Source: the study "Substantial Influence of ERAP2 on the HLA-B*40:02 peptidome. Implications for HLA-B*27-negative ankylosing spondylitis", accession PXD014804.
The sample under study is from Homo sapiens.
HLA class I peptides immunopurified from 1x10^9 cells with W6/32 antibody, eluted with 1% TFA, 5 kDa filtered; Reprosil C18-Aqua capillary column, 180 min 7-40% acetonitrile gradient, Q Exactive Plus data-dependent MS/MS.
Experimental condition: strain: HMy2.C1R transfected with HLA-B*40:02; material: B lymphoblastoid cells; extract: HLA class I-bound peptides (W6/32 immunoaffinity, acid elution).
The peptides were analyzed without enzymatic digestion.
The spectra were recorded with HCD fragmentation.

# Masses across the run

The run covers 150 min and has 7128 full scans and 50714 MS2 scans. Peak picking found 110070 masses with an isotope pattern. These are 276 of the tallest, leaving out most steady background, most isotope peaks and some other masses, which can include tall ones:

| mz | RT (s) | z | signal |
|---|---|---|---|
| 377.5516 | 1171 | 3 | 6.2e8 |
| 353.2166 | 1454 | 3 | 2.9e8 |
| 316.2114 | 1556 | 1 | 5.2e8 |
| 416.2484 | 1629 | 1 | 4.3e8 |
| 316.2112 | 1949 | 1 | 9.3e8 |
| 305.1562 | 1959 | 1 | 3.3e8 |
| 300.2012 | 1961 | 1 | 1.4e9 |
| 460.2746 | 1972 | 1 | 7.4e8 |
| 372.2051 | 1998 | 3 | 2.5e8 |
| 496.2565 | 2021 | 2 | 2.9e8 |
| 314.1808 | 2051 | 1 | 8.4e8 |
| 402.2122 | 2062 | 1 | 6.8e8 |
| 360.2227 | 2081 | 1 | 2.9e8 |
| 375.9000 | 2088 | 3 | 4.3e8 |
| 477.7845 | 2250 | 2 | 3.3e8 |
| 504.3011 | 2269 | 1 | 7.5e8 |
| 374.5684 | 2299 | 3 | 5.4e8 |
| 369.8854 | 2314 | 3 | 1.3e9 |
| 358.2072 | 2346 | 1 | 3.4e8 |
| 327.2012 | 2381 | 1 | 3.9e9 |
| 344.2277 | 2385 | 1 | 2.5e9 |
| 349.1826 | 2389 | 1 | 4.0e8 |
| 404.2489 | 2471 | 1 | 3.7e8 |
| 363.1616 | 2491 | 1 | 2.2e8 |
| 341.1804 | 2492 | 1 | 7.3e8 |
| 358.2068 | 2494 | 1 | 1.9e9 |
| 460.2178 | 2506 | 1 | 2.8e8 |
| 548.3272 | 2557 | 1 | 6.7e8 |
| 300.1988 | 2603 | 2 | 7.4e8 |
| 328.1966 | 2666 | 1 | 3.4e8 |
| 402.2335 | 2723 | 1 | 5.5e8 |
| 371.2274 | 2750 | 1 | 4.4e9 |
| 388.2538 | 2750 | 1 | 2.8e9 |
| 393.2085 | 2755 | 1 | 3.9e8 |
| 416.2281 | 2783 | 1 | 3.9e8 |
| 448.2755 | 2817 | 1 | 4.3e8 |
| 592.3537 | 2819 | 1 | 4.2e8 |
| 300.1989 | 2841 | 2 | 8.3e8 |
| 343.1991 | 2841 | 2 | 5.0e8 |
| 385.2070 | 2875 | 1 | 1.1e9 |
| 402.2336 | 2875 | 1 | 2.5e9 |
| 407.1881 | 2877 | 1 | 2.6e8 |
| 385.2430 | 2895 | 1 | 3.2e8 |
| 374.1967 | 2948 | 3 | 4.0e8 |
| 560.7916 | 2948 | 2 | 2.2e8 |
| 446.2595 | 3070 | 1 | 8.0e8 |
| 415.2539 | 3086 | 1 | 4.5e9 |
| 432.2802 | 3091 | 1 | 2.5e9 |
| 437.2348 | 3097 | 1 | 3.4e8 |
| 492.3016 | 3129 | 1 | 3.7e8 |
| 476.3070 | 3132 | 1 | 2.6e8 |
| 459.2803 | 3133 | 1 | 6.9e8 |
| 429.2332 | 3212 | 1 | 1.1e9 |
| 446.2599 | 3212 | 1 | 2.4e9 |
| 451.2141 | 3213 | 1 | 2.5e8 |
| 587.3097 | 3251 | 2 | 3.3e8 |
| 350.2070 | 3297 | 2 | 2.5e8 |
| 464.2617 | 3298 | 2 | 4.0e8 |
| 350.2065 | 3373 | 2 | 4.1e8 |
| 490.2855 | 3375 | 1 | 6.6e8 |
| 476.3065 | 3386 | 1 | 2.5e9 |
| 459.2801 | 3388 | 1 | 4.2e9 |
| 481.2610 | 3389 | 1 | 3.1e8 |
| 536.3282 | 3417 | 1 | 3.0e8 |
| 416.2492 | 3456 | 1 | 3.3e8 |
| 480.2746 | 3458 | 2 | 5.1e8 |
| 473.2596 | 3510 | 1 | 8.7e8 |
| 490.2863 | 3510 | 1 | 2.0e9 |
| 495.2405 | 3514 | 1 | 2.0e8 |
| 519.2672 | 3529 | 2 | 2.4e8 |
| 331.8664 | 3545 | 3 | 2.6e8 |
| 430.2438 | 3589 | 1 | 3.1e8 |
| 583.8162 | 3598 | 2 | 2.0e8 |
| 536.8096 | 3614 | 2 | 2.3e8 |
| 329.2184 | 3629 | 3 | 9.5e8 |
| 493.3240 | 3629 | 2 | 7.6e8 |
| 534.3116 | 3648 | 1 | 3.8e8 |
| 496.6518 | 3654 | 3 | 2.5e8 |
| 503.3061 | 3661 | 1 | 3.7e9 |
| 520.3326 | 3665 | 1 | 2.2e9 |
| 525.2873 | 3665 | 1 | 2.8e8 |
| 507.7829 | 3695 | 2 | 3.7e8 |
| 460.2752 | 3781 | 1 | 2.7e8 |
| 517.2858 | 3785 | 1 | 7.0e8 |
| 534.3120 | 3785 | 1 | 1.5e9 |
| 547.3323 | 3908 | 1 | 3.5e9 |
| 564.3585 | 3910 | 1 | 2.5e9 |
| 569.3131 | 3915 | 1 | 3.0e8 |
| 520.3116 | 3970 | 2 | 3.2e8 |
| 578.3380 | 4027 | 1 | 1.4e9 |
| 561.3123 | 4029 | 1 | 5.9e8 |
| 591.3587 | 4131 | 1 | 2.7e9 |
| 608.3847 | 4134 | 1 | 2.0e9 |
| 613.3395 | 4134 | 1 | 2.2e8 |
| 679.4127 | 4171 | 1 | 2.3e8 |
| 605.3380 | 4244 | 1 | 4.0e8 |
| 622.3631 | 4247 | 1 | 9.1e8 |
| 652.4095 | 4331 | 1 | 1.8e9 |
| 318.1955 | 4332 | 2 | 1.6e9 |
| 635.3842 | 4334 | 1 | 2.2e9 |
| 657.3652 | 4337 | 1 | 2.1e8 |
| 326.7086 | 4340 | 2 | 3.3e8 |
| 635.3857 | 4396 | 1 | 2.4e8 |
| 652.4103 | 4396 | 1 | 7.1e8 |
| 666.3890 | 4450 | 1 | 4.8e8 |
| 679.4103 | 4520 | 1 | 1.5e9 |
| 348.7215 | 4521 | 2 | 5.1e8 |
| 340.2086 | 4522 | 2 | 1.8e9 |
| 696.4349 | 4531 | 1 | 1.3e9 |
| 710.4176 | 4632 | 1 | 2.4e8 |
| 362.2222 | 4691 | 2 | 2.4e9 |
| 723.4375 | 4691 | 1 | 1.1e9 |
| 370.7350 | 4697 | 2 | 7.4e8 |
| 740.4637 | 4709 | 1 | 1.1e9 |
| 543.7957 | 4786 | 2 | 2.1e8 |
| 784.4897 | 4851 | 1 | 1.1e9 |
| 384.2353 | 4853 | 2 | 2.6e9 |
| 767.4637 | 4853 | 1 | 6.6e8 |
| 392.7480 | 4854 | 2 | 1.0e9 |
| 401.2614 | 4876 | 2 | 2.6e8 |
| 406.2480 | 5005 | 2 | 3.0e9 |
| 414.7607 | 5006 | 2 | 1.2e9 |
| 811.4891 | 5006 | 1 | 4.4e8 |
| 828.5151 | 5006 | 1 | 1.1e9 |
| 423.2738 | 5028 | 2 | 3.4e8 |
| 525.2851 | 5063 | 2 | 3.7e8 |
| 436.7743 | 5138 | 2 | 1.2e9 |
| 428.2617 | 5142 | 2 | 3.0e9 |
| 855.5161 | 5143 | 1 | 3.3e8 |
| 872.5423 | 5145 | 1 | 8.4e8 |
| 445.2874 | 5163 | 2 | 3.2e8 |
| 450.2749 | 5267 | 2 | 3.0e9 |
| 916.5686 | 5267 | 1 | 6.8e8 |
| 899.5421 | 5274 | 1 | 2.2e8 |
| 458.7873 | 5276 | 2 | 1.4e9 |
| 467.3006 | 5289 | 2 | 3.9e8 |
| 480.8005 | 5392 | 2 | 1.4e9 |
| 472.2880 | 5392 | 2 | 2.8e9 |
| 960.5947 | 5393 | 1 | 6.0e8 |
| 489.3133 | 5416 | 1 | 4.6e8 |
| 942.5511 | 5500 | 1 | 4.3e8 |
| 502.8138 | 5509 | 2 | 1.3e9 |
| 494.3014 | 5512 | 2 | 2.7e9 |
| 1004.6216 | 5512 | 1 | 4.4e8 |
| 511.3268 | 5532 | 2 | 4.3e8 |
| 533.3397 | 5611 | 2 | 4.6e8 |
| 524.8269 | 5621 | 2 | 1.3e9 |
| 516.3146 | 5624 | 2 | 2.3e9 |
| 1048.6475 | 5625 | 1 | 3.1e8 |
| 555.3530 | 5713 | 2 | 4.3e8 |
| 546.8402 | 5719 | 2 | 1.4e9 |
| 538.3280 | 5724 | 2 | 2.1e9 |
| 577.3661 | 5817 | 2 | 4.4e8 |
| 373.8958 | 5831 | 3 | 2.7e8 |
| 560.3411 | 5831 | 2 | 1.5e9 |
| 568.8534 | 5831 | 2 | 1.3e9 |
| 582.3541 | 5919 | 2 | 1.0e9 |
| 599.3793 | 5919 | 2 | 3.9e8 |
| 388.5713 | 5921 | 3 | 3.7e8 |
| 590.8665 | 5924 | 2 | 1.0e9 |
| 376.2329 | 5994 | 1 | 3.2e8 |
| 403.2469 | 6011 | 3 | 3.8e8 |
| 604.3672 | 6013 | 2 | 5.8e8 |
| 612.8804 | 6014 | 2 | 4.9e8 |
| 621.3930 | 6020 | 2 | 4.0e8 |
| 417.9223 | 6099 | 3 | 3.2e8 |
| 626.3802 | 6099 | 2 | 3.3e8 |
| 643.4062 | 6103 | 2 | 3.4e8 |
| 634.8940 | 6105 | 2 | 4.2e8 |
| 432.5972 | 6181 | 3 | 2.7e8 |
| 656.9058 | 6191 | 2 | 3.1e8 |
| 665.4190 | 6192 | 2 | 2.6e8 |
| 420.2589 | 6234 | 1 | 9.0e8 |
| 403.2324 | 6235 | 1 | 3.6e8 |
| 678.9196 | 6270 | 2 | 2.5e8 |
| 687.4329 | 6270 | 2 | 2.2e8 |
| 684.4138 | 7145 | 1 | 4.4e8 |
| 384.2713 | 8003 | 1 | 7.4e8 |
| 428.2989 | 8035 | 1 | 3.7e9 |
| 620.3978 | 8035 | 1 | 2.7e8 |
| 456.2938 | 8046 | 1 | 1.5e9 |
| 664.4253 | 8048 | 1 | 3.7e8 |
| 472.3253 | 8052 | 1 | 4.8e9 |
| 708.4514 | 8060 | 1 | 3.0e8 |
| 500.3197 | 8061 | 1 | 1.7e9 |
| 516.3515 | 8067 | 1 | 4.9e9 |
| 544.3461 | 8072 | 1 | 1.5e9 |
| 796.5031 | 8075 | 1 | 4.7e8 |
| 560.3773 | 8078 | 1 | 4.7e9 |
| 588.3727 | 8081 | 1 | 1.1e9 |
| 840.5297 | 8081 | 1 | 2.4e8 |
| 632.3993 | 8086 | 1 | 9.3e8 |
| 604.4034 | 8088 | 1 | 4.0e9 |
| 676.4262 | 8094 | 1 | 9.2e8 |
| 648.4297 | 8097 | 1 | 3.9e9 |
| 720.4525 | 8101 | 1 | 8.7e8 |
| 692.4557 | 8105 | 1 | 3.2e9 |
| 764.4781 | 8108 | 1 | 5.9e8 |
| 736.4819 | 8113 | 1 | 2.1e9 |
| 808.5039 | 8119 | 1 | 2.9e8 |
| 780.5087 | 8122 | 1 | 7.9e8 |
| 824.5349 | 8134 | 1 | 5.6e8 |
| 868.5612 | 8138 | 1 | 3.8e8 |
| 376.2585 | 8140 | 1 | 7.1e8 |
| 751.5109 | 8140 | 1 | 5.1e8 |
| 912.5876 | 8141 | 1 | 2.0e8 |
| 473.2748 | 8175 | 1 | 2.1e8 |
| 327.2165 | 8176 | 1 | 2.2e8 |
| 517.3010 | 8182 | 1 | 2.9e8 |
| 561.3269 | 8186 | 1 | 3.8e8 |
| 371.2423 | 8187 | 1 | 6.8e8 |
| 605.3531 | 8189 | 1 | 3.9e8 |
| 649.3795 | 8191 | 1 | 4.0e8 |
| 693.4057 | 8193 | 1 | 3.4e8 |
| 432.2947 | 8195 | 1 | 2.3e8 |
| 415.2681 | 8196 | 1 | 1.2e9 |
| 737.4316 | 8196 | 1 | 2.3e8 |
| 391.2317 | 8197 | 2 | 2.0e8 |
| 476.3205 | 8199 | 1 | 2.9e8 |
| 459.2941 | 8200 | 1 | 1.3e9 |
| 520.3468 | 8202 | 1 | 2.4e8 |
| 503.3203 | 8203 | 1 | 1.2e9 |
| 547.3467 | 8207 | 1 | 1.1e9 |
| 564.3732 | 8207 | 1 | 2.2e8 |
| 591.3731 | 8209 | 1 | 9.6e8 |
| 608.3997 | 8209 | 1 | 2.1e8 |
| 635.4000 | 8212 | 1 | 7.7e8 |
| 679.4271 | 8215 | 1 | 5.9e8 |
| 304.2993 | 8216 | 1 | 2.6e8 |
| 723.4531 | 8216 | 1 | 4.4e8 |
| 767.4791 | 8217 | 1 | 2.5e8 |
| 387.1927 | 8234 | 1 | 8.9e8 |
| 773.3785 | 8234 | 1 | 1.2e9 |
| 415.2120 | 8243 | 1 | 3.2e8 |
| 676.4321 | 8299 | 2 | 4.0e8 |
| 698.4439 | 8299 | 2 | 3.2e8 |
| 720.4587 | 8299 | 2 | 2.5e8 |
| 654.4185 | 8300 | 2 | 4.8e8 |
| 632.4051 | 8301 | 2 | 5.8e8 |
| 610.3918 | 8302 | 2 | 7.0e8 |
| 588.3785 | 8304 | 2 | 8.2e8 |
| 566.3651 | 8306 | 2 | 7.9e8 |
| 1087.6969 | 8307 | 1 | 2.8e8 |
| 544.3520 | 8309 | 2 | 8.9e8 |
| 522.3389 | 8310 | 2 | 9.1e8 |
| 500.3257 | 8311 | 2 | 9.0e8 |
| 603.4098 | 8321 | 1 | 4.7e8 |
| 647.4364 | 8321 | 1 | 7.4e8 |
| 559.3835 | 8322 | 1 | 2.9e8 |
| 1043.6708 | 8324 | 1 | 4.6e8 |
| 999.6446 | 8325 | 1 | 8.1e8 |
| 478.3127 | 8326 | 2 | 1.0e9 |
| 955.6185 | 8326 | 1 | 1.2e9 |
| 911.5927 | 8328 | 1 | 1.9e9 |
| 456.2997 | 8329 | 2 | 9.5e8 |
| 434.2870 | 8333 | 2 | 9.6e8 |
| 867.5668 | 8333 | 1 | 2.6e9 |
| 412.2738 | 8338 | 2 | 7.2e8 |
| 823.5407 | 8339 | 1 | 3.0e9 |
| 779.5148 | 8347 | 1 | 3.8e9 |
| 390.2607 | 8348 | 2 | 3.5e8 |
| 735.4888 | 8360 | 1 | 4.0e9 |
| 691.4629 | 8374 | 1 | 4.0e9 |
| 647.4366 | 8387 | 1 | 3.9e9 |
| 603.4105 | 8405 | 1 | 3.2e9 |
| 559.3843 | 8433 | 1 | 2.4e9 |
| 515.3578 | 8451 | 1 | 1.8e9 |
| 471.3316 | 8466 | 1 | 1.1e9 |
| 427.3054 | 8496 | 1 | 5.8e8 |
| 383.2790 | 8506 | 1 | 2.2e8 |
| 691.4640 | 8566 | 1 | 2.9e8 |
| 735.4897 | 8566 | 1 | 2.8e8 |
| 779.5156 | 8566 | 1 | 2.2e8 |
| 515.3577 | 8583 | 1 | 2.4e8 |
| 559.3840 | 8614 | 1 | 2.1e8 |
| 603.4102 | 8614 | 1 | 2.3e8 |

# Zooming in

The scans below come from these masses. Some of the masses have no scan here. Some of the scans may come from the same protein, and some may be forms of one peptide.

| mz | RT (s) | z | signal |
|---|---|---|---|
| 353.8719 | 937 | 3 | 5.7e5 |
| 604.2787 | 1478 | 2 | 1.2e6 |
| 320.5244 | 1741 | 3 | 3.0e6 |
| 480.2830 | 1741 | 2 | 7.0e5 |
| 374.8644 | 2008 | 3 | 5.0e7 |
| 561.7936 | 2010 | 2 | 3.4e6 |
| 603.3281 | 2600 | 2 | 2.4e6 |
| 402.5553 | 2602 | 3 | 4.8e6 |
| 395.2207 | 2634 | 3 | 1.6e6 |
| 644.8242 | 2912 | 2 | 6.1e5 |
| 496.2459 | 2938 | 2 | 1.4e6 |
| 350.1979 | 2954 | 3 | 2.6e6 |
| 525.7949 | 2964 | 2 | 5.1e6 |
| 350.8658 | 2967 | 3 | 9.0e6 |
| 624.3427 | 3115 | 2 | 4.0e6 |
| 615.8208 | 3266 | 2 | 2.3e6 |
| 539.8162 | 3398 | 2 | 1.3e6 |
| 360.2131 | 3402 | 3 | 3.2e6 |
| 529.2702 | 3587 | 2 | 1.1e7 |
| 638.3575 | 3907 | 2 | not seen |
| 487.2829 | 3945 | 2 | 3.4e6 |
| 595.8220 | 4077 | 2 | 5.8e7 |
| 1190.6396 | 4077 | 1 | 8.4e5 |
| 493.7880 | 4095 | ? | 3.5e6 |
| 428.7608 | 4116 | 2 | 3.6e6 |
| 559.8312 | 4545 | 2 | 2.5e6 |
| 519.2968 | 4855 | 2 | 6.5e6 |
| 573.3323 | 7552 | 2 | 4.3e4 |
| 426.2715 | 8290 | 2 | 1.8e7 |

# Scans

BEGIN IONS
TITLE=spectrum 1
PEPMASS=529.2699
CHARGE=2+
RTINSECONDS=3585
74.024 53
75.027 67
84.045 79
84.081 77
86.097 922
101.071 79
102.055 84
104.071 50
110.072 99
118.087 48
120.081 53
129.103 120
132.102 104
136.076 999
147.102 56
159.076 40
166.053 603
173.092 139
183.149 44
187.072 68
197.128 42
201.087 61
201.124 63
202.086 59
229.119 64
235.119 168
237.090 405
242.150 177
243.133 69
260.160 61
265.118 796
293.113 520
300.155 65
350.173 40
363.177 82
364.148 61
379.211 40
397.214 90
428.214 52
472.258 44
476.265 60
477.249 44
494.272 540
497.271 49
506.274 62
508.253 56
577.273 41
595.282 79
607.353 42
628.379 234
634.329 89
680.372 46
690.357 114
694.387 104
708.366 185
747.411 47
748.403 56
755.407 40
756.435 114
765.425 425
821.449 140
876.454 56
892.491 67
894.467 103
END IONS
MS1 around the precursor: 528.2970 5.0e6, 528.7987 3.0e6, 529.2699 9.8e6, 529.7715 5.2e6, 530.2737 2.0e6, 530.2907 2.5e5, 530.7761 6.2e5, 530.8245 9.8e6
Plausible peptides:
#1 YEASLPHQI, confident
Fragment matches:
84.045: Imm-E-18
86.097: Imm-L/I
101.071: Imm-Q
102.055: Imm-E
110.072: Imm-H
132.102: y1
136.076: Imm-Y
159.076: int. AS
173.092: int. EA-28
201.087: int. EA
201.124: int. SL
235.119: int. PH
242.150: y2-18
243.133: y2-17
260.160: y2
265.118: a2
293.113: b2
363.177: int. PHQ
364.148: b3
379.211: y3-18
397.214: y3
477.249: y4-17
494.272: y4
607.353: y5
694.387: y6
747.411: y7-18
748.403: y7-17
765.425: y7
876.454: y8-18
894.467: y8

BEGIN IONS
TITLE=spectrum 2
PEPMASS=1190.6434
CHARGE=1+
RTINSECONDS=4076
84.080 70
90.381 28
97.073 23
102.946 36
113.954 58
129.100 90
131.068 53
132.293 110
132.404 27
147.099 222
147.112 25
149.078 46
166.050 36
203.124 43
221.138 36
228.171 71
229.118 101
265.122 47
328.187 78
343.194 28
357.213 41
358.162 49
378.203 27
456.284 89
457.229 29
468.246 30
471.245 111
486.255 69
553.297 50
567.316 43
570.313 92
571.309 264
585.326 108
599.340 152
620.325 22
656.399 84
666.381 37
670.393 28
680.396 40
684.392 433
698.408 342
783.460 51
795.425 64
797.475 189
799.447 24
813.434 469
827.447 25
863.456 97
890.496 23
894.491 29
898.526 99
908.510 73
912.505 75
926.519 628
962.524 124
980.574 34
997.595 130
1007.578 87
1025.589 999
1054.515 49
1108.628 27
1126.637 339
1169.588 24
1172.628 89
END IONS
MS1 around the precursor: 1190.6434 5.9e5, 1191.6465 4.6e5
Plausible peptides:
#1 VEVKDIELVM(ox), fairly confident
Fragment matches:
84.080: Imm-K-17
228.171: int. VK
229.118: b2
265.122: y2
328.187: b3
357.213: int. EVK
358.162: int. DIE
378.203: y3
456.284: b4
471.245: int. DIEL
486.255: int. KDIE
553.297: b5-18
571.309: b5
656.399: a6
666.381: b6-18
684.392: b6
795.425: b7-18
813.434: b7
863.456: y7
898.526: a8
908.510: b8-18
926.519: b8
962.524: y8
997.595: a9
1007.578: b9-18
1025.589: b9
1126.637: parent-64
1172.628: parent-18

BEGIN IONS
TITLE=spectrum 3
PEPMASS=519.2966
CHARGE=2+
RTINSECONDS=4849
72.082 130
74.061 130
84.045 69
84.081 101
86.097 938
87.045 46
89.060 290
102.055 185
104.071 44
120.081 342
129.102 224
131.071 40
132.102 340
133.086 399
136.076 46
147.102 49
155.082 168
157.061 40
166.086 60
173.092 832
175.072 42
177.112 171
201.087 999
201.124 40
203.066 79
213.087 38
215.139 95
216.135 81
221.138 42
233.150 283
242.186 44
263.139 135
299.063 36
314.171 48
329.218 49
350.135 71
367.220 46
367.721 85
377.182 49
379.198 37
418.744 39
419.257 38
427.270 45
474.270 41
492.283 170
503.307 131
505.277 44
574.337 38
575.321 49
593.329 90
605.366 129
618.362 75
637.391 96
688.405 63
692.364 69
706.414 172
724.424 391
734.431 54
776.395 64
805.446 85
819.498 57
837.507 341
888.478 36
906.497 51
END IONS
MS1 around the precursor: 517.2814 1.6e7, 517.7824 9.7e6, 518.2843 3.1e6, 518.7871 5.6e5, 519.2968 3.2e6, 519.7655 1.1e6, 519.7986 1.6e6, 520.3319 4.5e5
Plausible peptides:
#1 AEISKYLTL, confident
Fragment matches:
74.061: Imm-T
84.045: Imm-E-18
84.081: Imm-K-17
86.097: Imm-L/I
102.055: Imm-E
132.102: y1
136.076: Imm-Y
173.092: a2
201.087: b2
201.124: int. IS
215.139: y2-18
216.135: int. SK
233.150: y2
314.171: b3
329.218: int. ISK
379.198: int. SKY
419.257: y7^2
492.283: int. ISKY
637.391: y5
692.364: b6
706.414: y6-18
724.424: y6
805.446: b7
819.498: y7-18
837.507: y7
888.478: b8-18
906.497: b8
Probable co-eluting peptide: SDFALKNPF, charge 2, m/z 519.77; its peaks: y1 166.086, b2 203.066, y2 263.139, b3 350.135, y3 377.182, y4 505.277, y5 618.362, b7 776.395

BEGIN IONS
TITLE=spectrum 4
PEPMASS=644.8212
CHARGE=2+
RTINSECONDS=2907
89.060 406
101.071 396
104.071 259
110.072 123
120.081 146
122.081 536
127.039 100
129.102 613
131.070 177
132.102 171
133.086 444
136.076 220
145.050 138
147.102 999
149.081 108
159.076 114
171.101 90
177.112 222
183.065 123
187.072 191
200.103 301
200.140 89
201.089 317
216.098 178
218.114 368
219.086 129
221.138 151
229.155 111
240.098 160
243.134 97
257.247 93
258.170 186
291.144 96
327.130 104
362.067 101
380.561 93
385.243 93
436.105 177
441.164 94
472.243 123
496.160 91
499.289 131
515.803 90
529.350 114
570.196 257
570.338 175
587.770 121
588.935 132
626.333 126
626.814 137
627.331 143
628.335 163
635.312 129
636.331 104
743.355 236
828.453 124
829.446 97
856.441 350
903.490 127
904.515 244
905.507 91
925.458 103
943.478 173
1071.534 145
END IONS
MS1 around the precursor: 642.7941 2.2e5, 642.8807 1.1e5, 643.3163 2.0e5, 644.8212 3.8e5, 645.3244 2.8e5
Plausible peptides:
#1 GEAKIEDLSQQA, confident
Fragment matches:
101.071: Imm-Q
159.076: a2
187.072: b2
200.103: y2-18
201.089: y2-17
218.114: y2
240.098: b3-18
472.243: b9^2
499.289: b5
628.335: b6
743.355: b7
828.453: a8
856.441: b8
925.458: b9-18
943.478: b9
1071.534: b10

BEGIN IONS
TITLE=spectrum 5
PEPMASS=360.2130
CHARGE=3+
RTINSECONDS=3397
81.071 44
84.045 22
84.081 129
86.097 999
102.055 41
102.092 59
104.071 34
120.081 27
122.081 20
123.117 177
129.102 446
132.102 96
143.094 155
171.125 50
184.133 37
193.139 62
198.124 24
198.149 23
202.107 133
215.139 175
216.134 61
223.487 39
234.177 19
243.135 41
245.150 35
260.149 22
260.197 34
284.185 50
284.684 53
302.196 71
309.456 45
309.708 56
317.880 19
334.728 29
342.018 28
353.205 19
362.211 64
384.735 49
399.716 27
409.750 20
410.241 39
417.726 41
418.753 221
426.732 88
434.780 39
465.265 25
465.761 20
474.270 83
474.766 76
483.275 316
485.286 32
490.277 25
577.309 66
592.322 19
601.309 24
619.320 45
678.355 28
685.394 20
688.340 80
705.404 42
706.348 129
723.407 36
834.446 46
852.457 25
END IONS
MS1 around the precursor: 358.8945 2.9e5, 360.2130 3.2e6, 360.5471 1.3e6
Plausible peptides:
#1 LEIRGYSKL, confident
Fragment matches:
84.045: Imm-E-18
84.081: Imm-K-17
86.097: Imm-L/I
102.055: Imm-E
132.102: y1
198.124: int. SK-18
215.139: a2
216.134: int. SK
243.135: b2
260.197: y2
353.205: y6-18^2
362.211: y6^2
409.750: y7-18^2
410.241: y7-17^2
418.753: y7^2
465.265: b8-18^2
465.761: b8-17^2
474.270: b8^2
474.766: y8-17^2
483.275: y8^2
490.277: int. IRGY
705.404: y6-18

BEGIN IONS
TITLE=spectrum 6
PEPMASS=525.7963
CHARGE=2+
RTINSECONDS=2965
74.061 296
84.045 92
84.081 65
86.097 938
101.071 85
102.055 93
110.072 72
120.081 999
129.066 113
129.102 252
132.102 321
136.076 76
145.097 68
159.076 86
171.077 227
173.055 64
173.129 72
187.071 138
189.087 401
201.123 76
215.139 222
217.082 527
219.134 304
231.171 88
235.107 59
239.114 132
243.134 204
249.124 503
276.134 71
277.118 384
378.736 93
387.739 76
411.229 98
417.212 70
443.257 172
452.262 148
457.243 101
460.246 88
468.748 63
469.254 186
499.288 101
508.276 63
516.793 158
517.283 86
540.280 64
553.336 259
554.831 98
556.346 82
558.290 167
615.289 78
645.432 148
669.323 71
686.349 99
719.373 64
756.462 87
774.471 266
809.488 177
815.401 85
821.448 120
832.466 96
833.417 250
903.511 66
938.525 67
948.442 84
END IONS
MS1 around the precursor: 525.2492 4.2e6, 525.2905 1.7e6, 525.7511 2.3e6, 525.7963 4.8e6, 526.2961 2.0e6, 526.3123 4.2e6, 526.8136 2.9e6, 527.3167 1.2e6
Plausible peptides:
#1 FEEGKKISL, confident
Fragment matches:
84.045: Imm-E-18
84.081: Imm-K-17
86.097: Imm-L/I
102.055: Imm-E
120.081: Imm-F
132.102: y1
159.076: int. EG-28
187.071: int. EG
201.123: y2-18
219.134: y2
249.124: a2
277.118: b2
378.736: y7-18^2
387.739: y7^2
443.257: y8-18^2
452.262: y8^2
460.246: b8^2
516.793: parent-18^2
517.283: parent-17^2
645.432: y6
719.373: b6
756.462: y7-18
774.471: y7
832.466: b7
903.511: y8
Probable co-eluting peptide: IEKQPPQVL, charge 2, m/z 526.31; its peaks: y2 231.171, b2 243.134, b4 499.288, y5 553.336, y7 809.488, b7 821.448

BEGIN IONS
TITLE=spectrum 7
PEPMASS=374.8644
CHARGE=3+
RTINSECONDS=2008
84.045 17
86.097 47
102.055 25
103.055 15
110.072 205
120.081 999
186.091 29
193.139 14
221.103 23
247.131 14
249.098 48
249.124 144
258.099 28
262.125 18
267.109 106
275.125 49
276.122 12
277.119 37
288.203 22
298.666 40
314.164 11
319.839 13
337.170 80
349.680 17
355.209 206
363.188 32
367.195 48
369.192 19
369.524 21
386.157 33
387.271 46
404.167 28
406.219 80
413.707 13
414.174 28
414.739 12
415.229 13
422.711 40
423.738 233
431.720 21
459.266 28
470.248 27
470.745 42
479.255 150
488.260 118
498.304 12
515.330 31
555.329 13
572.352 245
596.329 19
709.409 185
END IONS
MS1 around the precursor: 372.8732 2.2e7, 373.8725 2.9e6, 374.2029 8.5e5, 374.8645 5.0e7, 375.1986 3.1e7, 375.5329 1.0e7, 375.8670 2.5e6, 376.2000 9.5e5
Plausible peptides:
#1 FEHHGQVRL, confident
Fragment matches:
84.045: Imm-E-18
86.097: Imm-L/I
102.055: Imm-E
110.072: Imm-H
120.081: Imm-F
247.131: int. HH-28
249.098: int. EH-18
249.124: a2
267.109: int. EH
275.125: int. HH
276.122: b4^2
277.119: b2
288.203: y2
355.209: y6^2
369.192: parent-17^3
369.524: parent-17^3 M+1
386.157: int. EHH-18
387.271: y3
404.167: int. EHH
414.174: b3
415.229: y7-17^2
423.738: y7^2
479.255: y8-18^2
488.260: y8^2
498.304: y4-17
515.330: y4
555.329: y5-17
572.352: y5
709.409: y6

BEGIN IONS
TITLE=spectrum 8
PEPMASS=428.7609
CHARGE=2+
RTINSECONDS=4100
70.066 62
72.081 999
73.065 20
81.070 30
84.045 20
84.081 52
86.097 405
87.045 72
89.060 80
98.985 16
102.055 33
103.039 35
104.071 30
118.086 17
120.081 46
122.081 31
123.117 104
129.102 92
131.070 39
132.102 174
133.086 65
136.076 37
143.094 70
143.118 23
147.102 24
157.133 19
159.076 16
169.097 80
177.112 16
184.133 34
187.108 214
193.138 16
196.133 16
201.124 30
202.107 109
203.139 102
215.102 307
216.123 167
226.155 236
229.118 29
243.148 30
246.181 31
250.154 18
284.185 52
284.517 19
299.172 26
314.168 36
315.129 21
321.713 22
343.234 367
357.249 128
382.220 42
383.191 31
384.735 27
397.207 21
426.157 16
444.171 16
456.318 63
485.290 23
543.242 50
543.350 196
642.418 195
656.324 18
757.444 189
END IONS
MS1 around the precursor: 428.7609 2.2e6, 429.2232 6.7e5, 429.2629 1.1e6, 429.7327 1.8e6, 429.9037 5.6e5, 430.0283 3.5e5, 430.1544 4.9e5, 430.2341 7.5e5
Plausible peptides:
#1 VDVSLPKV, fairly confident
Fragment matches:
70.066: Imm-P
72.081: Imm-V
84.081: Imm-K-17
86.097: Imm-L/I
118.086: y1
187.108: a2
201.124: int. SL
215.102: b2
226.155: int. PK
246.181: y2
314.168: b3
321.713: y6^2
343.234: y3
383.191: b4-18
456.318: y4
543.350: y5
642.418: y6
757.444: y7

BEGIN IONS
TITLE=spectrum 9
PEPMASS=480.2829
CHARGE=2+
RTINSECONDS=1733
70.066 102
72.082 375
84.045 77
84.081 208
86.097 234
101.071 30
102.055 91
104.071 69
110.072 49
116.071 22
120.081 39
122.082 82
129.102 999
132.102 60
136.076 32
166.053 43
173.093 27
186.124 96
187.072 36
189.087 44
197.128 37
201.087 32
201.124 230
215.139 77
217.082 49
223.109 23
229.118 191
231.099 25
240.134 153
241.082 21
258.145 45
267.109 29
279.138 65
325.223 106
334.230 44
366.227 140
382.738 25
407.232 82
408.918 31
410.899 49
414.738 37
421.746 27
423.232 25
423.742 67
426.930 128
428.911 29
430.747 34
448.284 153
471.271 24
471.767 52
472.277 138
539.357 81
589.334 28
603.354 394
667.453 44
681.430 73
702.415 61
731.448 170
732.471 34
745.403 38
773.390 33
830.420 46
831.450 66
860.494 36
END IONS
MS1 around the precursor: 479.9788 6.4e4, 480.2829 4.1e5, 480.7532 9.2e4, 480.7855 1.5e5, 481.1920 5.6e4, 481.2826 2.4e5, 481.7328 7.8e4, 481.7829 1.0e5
Plausible peptides:
#1 VEKPVKM(ox)L, confident
Fragment matches:
70.066: Imm-P
72.082: Imm-V
84.045: Imm-E-18
84.081: Imm-K-17
86.097: Imm-L/I
102.055: Imm-E
132.102: y1
201.124: a2
215.139: y2-64
229.118: b2
279.138: y2
325.223: int. KPV
334.230: y6-64^2
366.227: y6^2
407.232: y3
414.738: b7^2
421.746: y7-18^2
430.747: y7^2
448.284: parent-64^2
471.767: parent-17^2
539.357: y5-64
603.354: y5
667.453: y6-64
681.430: b6
731.448: y6
860.494: y7

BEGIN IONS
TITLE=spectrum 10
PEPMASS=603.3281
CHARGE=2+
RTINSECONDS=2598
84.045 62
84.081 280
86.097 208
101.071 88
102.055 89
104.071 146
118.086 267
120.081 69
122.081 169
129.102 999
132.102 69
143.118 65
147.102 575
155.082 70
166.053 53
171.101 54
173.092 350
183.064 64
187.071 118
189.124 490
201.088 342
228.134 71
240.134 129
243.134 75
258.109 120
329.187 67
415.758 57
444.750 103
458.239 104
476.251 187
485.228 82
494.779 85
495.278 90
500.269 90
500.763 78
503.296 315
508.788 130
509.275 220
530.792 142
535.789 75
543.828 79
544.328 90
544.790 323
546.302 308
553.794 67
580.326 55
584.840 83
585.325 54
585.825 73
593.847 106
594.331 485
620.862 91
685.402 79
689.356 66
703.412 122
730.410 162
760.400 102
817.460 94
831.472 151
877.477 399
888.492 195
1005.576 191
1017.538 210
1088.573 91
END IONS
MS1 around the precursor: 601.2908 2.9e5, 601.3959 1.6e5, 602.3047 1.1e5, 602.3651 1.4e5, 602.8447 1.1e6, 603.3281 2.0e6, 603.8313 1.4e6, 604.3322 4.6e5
Plausible peptides:
#1 AEKFKVQGEAV, confident
Fragment matches:
84.045: Imm-E-18
84.081: Imm-K-17
101.071: Imm-Q
102.055: Imm-E
118.086: y1
120.081: Imm-F
173.092: a2
187.071: int. GE
189.124: y2
201.088: b2
228.134: int. VQ
258.109: int. GEA
329.187: b3
444.750: b8^2
458.239: b4-18
476.251: b4
494.779: y9-17^2
495.278: y9-17^2 M+1
500.269: b9-18^2
500.763: b9-17^2
503.296: y9^2
509.275: b9^2
535.789: b10-18^2
544.790: b10^2
594.331: parent-18^2
685.402: b6-18
703.412: b6
730.410: y7
831.472: b7
877.477: y8
888.492: b8
1005.576: y9
1017.538: b9
1088.573: b10

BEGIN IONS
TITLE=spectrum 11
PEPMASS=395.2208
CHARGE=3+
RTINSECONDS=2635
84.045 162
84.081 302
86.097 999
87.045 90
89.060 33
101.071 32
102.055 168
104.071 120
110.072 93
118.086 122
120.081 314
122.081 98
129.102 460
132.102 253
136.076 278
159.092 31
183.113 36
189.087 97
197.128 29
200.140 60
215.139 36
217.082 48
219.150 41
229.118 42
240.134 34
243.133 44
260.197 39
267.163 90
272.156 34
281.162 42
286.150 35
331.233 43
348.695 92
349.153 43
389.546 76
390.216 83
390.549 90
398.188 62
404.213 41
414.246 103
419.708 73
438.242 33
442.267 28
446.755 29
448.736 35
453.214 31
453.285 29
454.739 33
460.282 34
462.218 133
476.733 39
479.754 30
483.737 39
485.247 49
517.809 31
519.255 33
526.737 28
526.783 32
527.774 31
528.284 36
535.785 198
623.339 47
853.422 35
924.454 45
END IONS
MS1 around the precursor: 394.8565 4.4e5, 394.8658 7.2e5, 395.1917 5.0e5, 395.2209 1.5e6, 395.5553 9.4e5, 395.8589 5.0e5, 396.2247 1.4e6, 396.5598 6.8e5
Plausible peptides:
#1 REKFYEAKL, confident
Fragment matches:
84.045: Imm-E-18
84.081: Imm-K-17
86.097: Imm-L/I
102.055: Imm-E
120.081: Imm-F
132.102: y1
136.076: Imm-Y
200.140: int. AK
260.197: y2
272.156: b4-18^2
281.162: b4^2
286.150: b2
331.233: y3
389.546: parent-17^3
414.246: b3
442.267: y4-18
460.282: y4
526.783: b8^2
623.339: y5
853.422: b6
924.454: b7

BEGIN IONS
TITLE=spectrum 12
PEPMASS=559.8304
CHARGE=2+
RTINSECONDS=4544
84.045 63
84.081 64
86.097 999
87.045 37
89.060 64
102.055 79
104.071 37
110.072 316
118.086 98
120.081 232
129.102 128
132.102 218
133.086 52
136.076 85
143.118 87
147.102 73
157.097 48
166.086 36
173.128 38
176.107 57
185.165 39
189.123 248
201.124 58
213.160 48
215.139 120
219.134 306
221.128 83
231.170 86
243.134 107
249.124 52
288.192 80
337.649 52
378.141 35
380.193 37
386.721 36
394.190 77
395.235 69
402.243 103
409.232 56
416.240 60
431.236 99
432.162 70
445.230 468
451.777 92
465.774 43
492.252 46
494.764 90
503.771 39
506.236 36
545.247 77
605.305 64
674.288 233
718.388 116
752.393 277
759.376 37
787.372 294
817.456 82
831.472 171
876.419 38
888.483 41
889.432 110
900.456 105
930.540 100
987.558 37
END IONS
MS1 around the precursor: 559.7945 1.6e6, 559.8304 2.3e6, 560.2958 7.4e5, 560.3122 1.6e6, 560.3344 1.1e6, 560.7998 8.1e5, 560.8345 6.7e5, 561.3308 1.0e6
Plausible peptides:
#1 LHEQPLLVGI, tentative
#2 (pyro)-QEHKVIIVGL, doubtful
Fragment matches (top candidate):
84.045: Imm-E-18
86.097: Imm-L/I
102.055: Imm-E
110.072: Imm-H
132.102: y1
189.123: y2
288.192: y3
380.193: b3
416.240: b7^2
465.774: b8^2
605.305: b5
718.388: b6
831.472: b7
930.540: b8
987.558: b9

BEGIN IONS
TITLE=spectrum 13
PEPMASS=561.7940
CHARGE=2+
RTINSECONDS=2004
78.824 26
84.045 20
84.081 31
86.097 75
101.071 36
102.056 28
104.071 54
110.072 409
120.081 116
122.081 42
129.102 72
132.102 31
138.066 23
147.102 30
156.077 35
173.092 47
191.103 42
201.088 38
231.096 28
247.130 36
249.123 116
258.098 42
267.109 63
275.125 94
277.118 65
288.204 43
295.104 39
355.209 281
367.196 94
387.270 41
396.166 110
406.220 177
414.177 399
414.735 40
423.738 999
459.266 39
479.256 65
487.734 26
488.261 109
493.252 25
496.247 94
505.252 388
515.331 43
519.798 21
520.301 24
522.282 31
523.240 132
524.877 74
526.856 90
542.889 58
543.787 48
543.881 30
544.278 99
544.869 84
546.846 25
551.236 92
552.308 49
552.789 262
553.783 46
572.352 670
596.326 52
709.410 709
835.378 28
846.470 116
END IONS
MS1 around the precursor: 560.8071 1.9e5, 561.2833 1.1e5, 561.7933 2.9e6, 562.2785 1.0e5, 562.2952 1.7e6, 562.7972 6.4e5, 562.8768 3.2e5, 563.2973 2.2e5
Same neutral mass as scan 7, in a different charge state and at about the same time. Shared peaks include that scan's y2, y3, y4, y5, y6, y6^2, y7^2 and y8^2.
Plausible peptides:
#1 FEHHGQVRL, confident
Fragment matches:
84.045: Imm-E-18
86.097: Imm-L/I
101.071: Imm-Q
102.056: Imm-E
110.072: Imm-H
120.081: Imm-F
132.102: y1
247.130: int. HH-28
249.123: a2
267.109: int. EH
275.125: int. HH
277.118: b2
288.204: y2
355.209: y6^2
387.270: y3
396.166: b3-18
414.177: b3
423.738: y7^2
479.256: y8-18^2
487.734: b8-17^2
488.261: y8^2
496.247: b8^2
515.331: y4
523.240: a4
551.236: b4
552.789: parent-18^2
572.352: y5
709.410: y6
835.378: b7
846.470: y7

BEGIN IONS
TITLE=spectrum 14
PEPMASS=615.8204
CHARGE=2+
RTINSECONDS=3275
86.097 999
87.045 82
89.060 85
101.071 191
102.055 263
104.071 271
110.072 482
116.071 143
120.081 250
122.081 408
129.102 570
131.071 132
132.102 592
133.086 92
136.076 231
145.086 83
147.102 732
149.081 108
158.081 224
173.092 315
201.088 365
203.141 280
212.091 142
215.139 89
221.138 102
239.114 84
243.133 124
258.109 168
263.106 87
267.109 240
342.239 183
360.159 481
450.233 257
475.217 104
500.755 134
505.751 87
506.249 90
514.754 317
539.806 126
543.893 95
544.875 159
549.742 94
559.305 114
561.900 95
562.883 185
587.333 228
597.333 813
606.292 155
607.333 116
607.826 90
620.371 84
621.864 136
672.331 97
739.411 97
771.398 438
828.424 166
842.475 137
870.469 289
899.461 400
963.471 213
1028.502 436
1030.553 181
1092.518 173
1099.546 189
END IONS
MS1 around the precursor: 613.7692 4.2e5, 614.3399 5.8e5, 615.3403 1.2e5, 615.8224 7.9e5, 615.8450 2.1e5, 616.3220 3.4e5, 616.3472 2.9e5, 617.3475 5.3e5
Plausible peptides:
#1 AESERVVQEAL, confident
Fragment matches:
86.097: Imm-L/I
101.071: Imm-Q
102.055: Imm-E
132.102: y1
173.092: a2
201.088: b2
203.141: y2
450.233: b8^2
505.751: b9-18^2
506.249: b9-18^2 M+1
514.754: b9^2
559.305: y5
672.331: b6
771.398: b7
899.461: b8
1028.502: b9
1030.553: y9
1099.546: b10

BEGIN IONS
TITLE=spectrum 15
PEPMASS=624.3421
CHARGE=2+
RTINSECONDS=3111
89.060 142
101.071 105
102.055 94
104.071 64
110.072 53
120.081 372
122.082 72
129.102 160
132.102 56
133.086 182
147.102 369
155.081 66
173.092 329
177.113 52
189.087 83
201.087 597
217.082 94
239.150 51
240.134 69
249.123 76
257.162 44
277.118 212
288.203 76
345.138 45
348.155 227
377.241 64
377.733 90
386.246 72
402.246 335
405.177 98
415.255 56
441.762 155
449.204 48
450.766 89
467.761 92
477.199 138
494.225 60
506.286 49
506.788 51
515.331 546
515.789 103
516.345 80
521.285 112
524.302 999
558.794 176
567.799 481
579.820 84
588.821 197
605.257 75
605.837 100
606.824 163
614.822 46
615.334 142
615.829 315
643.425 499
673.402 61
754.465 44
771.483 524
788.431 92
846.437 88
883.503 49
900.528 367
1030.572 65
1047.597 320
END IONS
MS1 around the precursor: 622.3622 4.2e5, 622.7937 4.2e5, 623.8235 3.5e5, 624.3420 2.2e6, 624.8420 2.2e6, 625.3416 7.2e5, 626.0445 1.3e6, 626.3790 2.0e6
Plausible peptides:
#1 AEFEQKINRL, confident
Fragment matches:
101.071: Imm-Q
102.055: Imm-E
120.081: Imm-F
132.102: y1
173.092: a2
201.087: b2
249.123: int. EF-28
257.162: int. QK
277.118: int. EF
288.203: y2
348.155: b3
377.733: y6-17^2
386.246: y6^2
402.246: y3
405.177: int. FEQ
441.762: y7-18^2
449.204: a4
450.766: y7^2
477.199: b4
515.331: y4
515.789: y8-17^2
524.302: y8^2
558.794: b9^2
579.820: y9-18^2
588.821: y9^2
605.257: b5
615.334: parent-18^2
615.829: parent-17^2
643.425: y5
754.465: y6-17
771.483: y6
846.437: b7
883.503: y7-17
900.528: y7
1030.572: y8-17
1047.597: y8

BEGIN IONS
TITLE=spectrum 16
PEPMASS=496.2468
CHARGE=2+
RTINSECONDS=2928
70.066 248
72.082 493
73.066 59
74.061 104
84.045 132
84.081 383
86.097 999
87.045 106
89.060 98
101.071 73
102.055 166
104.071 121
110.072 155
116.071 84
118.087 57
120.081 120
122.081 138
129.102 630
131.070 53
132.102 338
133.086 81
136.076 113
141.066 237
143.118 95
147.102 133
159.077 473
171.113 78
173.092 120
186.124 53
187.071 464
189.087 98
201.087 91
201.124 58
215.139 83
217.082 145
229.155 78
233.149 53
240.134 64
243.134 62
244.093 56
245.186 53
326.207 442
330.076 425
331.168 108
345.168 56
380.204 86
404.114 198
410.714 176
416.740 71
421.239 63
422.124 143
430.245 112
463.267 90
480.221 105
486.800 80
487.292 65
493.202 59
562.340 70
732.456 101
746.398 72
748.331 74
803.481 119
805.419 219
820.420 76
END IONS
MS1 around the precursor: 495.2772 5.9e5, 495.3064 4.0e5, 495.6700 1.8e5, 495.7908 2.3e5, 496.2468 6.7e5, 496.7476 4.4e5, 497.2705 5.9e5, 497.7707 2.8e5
Plausible peptides:
#1 GEDQVHPPL, confident
Fragment matches:
70.066: Imm-P
72.082: Imm-V
84.045: Imm-E-18
86.097: Imm-L/I
101.071: Imm-Q
102.055: Imm-E
110.072: Imm-H
132.102: y1
159.077: a2
187.071: b2
229.155: y2
326.207: y3
463.267: y4
480.221: int. DQVH
562.340: y5
805.419: y7

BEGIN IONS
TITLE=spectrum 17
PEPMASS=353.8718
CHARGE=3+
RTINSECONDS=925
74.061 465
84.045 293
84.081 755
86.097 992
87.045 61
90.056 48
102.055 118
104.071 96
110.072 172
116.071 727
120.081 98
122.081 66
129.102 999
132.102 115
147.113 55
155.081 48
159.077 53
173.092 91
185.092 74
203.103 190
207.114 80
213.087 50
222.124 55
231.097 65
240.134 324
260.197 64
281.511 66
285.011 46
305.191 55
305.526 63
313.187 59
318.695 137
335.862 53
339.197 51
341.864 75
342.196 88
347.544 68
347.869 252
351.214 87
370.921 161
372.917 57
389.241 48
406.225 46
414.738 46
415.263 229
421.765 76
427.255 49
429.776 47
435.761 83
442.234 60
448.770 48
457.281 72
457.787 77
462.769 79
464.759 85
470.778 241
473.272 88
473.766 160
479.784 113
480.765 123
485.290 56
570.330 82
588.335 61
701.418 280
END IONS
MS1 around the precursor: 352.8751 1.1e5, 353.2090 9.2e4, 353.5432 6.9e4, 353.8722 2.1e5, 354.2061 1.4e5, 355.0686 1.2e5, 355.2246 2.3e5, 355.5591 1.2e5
Plausible peptides:
#1 TEKPSKEKL, confident
Fragment matches:
74.061: a1
84.045: Imm-E-18
84.081: Imm-K-17
86.097: Imm-L/I
102.055: Imm-E
132.102: y1
203.103: a2
213.087: b2-18
231.097: b2
260.197: y2
313.187: int. KPS
347.869: parent-18^3
351.214: y6^2
389.241: y3
415.263: y7^2
464.759: b8^2
470.778: y8-18^2
473.272: int. SKEK
479.784: y8^2
701.418: y6

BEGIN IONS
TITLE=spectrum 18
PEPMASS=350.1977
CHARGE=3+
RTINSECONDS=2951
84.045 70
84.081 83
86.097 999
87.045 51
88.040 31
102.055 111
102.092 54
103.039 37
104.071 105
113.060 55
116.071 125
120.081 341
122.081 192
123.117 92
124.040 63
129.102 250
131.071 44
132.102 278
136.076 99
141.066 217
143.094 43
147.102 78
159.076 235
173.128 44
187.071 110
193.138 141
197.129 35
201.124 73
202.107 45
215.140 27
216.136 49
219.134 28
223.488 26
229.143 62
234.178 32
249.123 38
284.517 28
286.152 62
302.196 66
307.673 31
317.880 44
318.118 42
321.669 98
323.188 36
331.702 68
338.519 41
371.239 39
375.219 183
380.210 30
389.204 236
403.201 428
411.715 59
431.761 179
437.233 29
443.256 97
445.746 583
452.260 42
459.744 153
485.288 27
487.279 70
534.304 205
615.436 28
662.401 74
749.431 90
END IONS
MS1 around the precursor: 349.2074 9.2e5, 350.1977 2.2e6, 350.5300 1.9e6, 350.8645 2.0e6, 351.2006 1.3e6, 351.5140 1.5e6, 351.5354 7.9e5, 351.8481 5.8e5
Plausible peptides:
#1 GELSKYRVP, confident
Fragment matches:
84.045: Imm-E-18
84.081: Imm-K-17
86.097: Imm-L/I
102.055: Imm-E
116.071: y1
136.076: Imm-Y
159.076: a2
187.071: b2
197.129: y2-18
215.140: y2
323.188: y5-17^2
331.702: y5^2
371.239: y3
375.219: y6^2
431.761: y7^2
487.279: y8-18^2
534.304: y4
662.401: y5
749.431: y6

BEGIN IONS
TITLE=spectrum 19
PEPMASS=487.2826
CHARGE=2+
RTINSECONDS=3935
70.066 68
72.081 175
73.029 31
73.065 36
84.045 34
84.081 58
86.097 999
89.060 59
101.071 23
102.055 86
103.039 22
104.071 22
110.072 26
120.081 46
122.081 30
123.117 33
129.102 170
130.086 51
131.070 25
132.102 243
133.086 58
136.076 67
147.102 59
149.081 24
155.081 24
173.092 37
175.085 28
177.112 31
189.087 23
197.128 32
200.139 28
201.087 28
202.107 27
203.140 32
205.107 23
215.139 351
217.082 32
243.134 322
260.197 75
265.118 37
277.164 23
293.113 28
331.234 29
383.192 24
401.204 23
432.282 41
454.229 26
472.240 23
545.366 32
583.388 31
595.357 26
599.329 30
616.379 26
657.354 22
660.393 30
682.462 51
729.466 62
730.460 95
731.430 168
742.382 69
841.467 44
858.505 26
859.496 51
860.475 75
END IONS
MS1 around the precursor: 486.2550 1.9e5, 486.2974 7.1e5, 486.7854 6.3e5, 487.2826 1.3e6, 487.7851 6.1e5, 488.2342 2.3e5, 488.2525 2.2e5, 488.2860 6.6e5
Plausible peptides:
#1 LEADITAKL, confident
Fragment matches:
84.045: Imm-E-18
84.081: Imm-K-17
86.097: Imm-L/I
102.055: Imm-E
132.102: y1
155.081: int. TA-18
173.092: int. TA
200.139: int. AK
201.087: int. EA
215.139: a2
243.134: b2
260.197: y2
331.234: y3
401.204: int. ADIT
432.282: y4
545.366: y5
660.393: y6
731.430: y7
860.475: y8

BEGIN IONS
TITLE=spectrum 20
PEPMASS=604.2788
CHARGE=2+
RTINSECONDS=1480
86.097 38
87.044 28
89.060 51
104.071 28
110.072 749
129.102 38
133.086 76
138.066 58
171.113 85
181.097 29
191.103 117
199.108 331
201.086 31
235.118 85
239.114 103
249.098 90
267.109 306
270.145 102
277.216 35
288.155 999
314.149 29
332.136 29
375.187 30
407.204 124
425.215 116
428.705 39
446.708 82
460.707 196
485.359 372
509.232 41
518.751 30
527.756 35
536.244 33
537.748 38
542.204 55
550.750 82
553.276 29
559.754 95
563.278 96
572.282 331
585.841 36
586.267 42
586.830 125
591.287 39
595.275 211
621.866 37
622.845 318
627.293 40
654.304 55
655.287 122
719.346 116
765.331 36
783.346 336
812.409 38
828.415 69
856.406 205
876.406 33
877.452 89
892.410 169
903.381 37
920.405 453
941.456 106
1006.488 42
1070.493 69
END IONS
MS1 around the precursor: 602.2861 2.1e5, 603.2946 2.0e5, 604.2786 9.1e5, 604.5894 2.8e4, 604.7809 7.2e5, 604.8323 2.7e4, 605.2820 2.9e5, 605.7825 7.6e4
Plausible peptides:
#1 HEM(ox)QIQHPTA, confident
Fragment matches:
86.097: Imm-L/I
110.072: Imm-H
171.113: int. PT-28
181.097: int. PT-18
191.103: y2
199.108: int. PT
235.118: int. HP
239.114: a2
249.098: b2-18
267.109: b2
270.145: y3-18
288.155: y3
407.204: y4-18
425.215: y4
460.707: b7^2
509.232: b8^2
536.244: y5-17
542.204: b4
550.750: b9-18^2
553.276: y5
559.754: b9^2
572.282: parent-64^2
591.287: b5-64
595.275: parent-18^2
627.293: a5
655.287: b5
719.346: b6-64
765.331: b6-18
783.346: b6
856.406: b7-64
877.452: y8-64
892.410: a7
903.381: b7-17
920.405: b7
941.456: y8
1070.493: y9

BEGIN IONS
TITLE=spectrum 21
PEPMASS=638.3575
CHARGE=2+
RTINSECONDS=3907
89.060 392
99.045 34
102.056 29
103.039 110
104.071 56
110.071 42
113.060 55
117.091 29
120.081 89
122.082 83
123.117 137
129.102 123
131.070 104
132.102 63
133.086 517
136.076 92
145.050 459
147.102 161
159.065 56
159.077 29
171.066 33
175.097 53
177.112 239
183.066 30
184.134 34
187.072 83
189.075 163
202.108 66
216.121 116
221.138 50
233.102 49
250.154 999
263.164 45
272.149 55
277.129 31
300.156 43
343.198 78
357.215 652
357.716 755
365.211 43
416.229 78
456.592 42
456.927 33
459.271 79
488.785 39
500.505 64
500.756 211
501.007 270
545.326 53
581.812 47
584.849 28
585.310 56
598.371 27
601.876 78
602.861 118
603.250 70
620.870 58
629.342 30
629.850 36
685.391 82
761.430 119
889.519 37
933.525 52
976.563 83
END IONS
Relative to scan 18, the neutral mass is about 227.13 Da heavier. The peaks in common include that scan's b2. Moved by the same mass: that scan's y1 to 343.198 (y3 here), y3 to 598.371 (y5 here), y4 to 761.430 (y6 here), y5 to 889.519 (y7 here), y6 to 976.563 (y8 here).
Plausible peptides:
#1 GELSKYRVPNL, fairly confident
Fragment matches:
102.056: Imm-E
132.102: y1
136.076: Imm-Y
159.077: a2
187.072: b2
300.156: b3
343.198: y3
488.785: y8^2
545.326: y9^2
598.371: y5
629.342: parent-18^2
629.850: parent-17^2
761.430: y6
889.519: y7
933.525: b8
976.563: y8

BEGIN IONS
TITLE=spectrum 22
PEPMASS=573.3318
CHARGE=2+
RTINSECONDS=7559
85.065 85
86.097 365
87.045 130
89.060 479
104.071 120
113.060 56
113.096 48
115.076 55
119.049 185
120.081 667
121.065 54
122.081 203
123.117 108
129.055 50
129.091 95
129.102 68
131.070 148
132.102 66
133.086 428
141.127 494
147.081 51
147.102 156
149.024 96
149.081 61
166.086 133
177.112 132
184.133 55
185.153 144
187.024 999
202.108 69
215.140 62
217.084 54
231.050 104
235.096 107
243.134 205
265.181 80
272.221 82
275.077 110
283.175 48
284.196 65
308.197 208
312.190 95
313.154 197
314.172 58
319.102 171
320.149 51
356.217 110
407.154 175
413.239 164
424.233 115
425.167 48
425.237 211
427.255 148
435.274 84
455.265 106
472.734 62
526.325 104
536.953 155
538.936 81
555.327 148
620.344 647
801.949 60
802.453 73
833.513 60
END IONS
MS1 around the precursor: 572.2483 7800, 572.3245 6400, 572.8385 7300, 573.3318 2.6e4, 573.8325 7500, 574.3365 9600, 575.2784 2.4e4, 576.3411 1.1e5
Plausible peptides:
#1 IEIAVPPLFF, confident
Fragment matches:
86.097: Imm-L/I
120.081: Imm-F
166.086: y1
215.140: a2
243.134: b2
284.196: int. IAV
308.197: int. PPL
313.154: y2
314.172: int. EIA
356.217: b3
413.239: int. EIAV
427.255: b4
455.265: int. PPLF
526.325: b5
620.344: y5
833.513: b8

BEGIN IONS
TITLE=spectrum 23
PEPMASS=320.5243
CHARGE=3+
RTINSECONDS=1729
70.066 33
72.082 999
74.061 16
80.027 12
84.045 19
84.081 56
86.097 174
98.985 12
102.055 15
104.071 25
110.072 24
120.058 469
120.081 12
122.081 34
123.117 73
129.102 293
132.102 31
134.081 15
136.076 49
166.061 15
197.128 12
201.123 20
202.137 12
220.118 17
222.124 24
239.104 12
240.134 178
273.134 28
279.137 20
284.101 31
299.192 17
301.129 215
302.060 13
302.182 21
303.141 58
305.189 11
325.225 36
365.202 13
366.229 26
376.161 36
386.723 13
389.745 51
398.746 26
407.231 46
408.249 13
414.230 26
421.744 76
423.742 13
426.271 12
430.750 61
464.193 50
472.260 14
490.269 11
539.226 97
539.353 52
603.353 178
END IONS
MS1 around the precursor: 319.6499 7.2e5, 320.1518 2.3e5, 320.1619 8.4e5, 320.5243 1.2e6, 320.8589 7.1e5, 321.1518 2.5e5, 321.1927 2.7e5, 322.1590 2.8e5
The same neutral mass as scan 9, in a different charge state and at about the same time. The peaks in common include scan 9's y1, y2, y3, y5, y6^2 and y7^2.
Plausible peptides:
#1 VEKPVKM(ox)L, confident
Fragment matches:
70.066: Imm-P
72.082: Imm-V
84.045: Imm-E-18
84.081: Imm-K-17
86.097: Imm-L/I
102.055: Imm-E
132.102: y1
197.128: int. PV
201.123: a2
279.137: y2
299.192: parent-64^3
302.182: y5^2
325.225: int. KPV
366.229: y6^2
407.231: y3
421.744: y7-18^2
430.750: y7^2
472.260: int. PVKM(ox)
539.353: y5-64
603.353: y5

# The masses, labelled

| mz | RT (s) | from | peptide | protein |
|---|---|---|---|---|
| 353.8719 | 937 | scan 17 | TEKPSKEKL | UBR4 |
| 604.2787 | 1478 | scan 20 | HEM(ox)QIQHPTA | CCT6A |
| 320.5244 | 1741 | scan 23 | VEKPVKM(ox)L | GORASP2 |
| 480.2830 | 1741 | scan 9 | VEKPVKM(ox)L | GORASP2 |
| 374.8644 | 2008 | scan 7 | FEHHGQVRL | GTF2H2 (or a close relative) |
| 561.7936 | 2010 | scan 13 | FEHHGQVRL | GTF2H2 (or a close relative) |
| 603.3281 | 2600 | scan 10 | AEKFKVQGEAV | NACA (or a close relative) |
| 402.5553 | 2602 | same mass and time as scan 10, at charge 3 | AEKFKVQGEAV | NACA (or a close relative) |
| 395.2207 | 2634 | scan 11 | REKFYEAKL | PCM1 |
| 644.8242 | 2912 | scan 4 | GEAKIEDLSQQA | NACA |
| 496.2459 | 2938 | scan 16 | GEDQVHPPL | AHRR |
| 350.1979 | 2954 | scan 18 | GELSKYRVP | CDKN3 |
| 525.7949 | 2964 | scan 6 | FEEGKKISL | GORASP2 |
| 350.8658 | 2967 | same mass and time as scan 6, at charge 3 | FEEGKKISL | GORASP2 |
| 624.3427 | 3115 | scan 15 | AEFEQKINRL | PCM1 |
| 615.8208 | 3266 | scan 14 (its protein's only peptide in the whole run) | AESERVVQEAL | ABCB8 (rests on one peptide) |
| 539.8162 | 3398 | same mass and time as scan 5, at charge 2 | LEIRGYSKL | SC5D |
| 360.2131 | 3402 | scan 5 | LEIRGYSKL | SC5D |
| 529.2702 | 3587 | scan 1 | YEASLPHQI | EXOSC2 |
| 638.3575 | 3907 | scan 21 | GELSKYRVPNL | CDKN3 |
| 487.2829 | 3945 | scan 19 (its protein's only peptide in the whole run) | LEADITAKL | EEF2KMT (rests on one peptide) |
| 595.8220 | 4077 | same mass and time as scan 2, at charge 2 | VEVKDIELVM(ox) | NACA |
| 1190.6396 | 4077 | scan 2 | VEVKDIELVM(ox) | NACA |
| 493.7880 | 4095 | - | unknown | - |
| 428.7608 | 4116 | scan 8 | VDVSLPKV | AHNAK |
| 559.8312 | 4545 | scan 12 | LHEQPLLVGI (uncertain) | - |
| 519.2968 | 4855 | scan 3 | AEISKYLTL | ARL5B |
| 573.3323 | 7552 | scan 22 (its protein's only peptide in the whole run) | IEIAVPPLFF | LMF2 (rests on one peptide) |
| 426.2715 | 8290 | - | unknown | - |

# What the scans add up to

- Scans 2, 4 and 10: 3 peptides of Nascent polypeptide-associated complex subunit alpha (NACA, Q13765). These scans cover residues 124-135, 140-150 and 176-185 of its 215 residues. 1 of the peptides could also come from a close relative.
- Scans 6, 9 and 23: 2 peptides of Golgi reassembly-stacking protein 2 (GORASP2, Q9H8Y8). These scans cover residues 63-70 and 207-215 of its 452 residues.
- Scans 11 and 15: 2 peptides of Pericentriolar material 1 protein (PCM1, Q15154). These scans cover residues 653-662 and 731-739 of its 2024 residues.
- Scans 18 and 21: 2 peptides of Cyclin-dependent kinase inhibitor 3 (CDKN3, Q16667). These scans cover residues 82-92 of its 212 residues.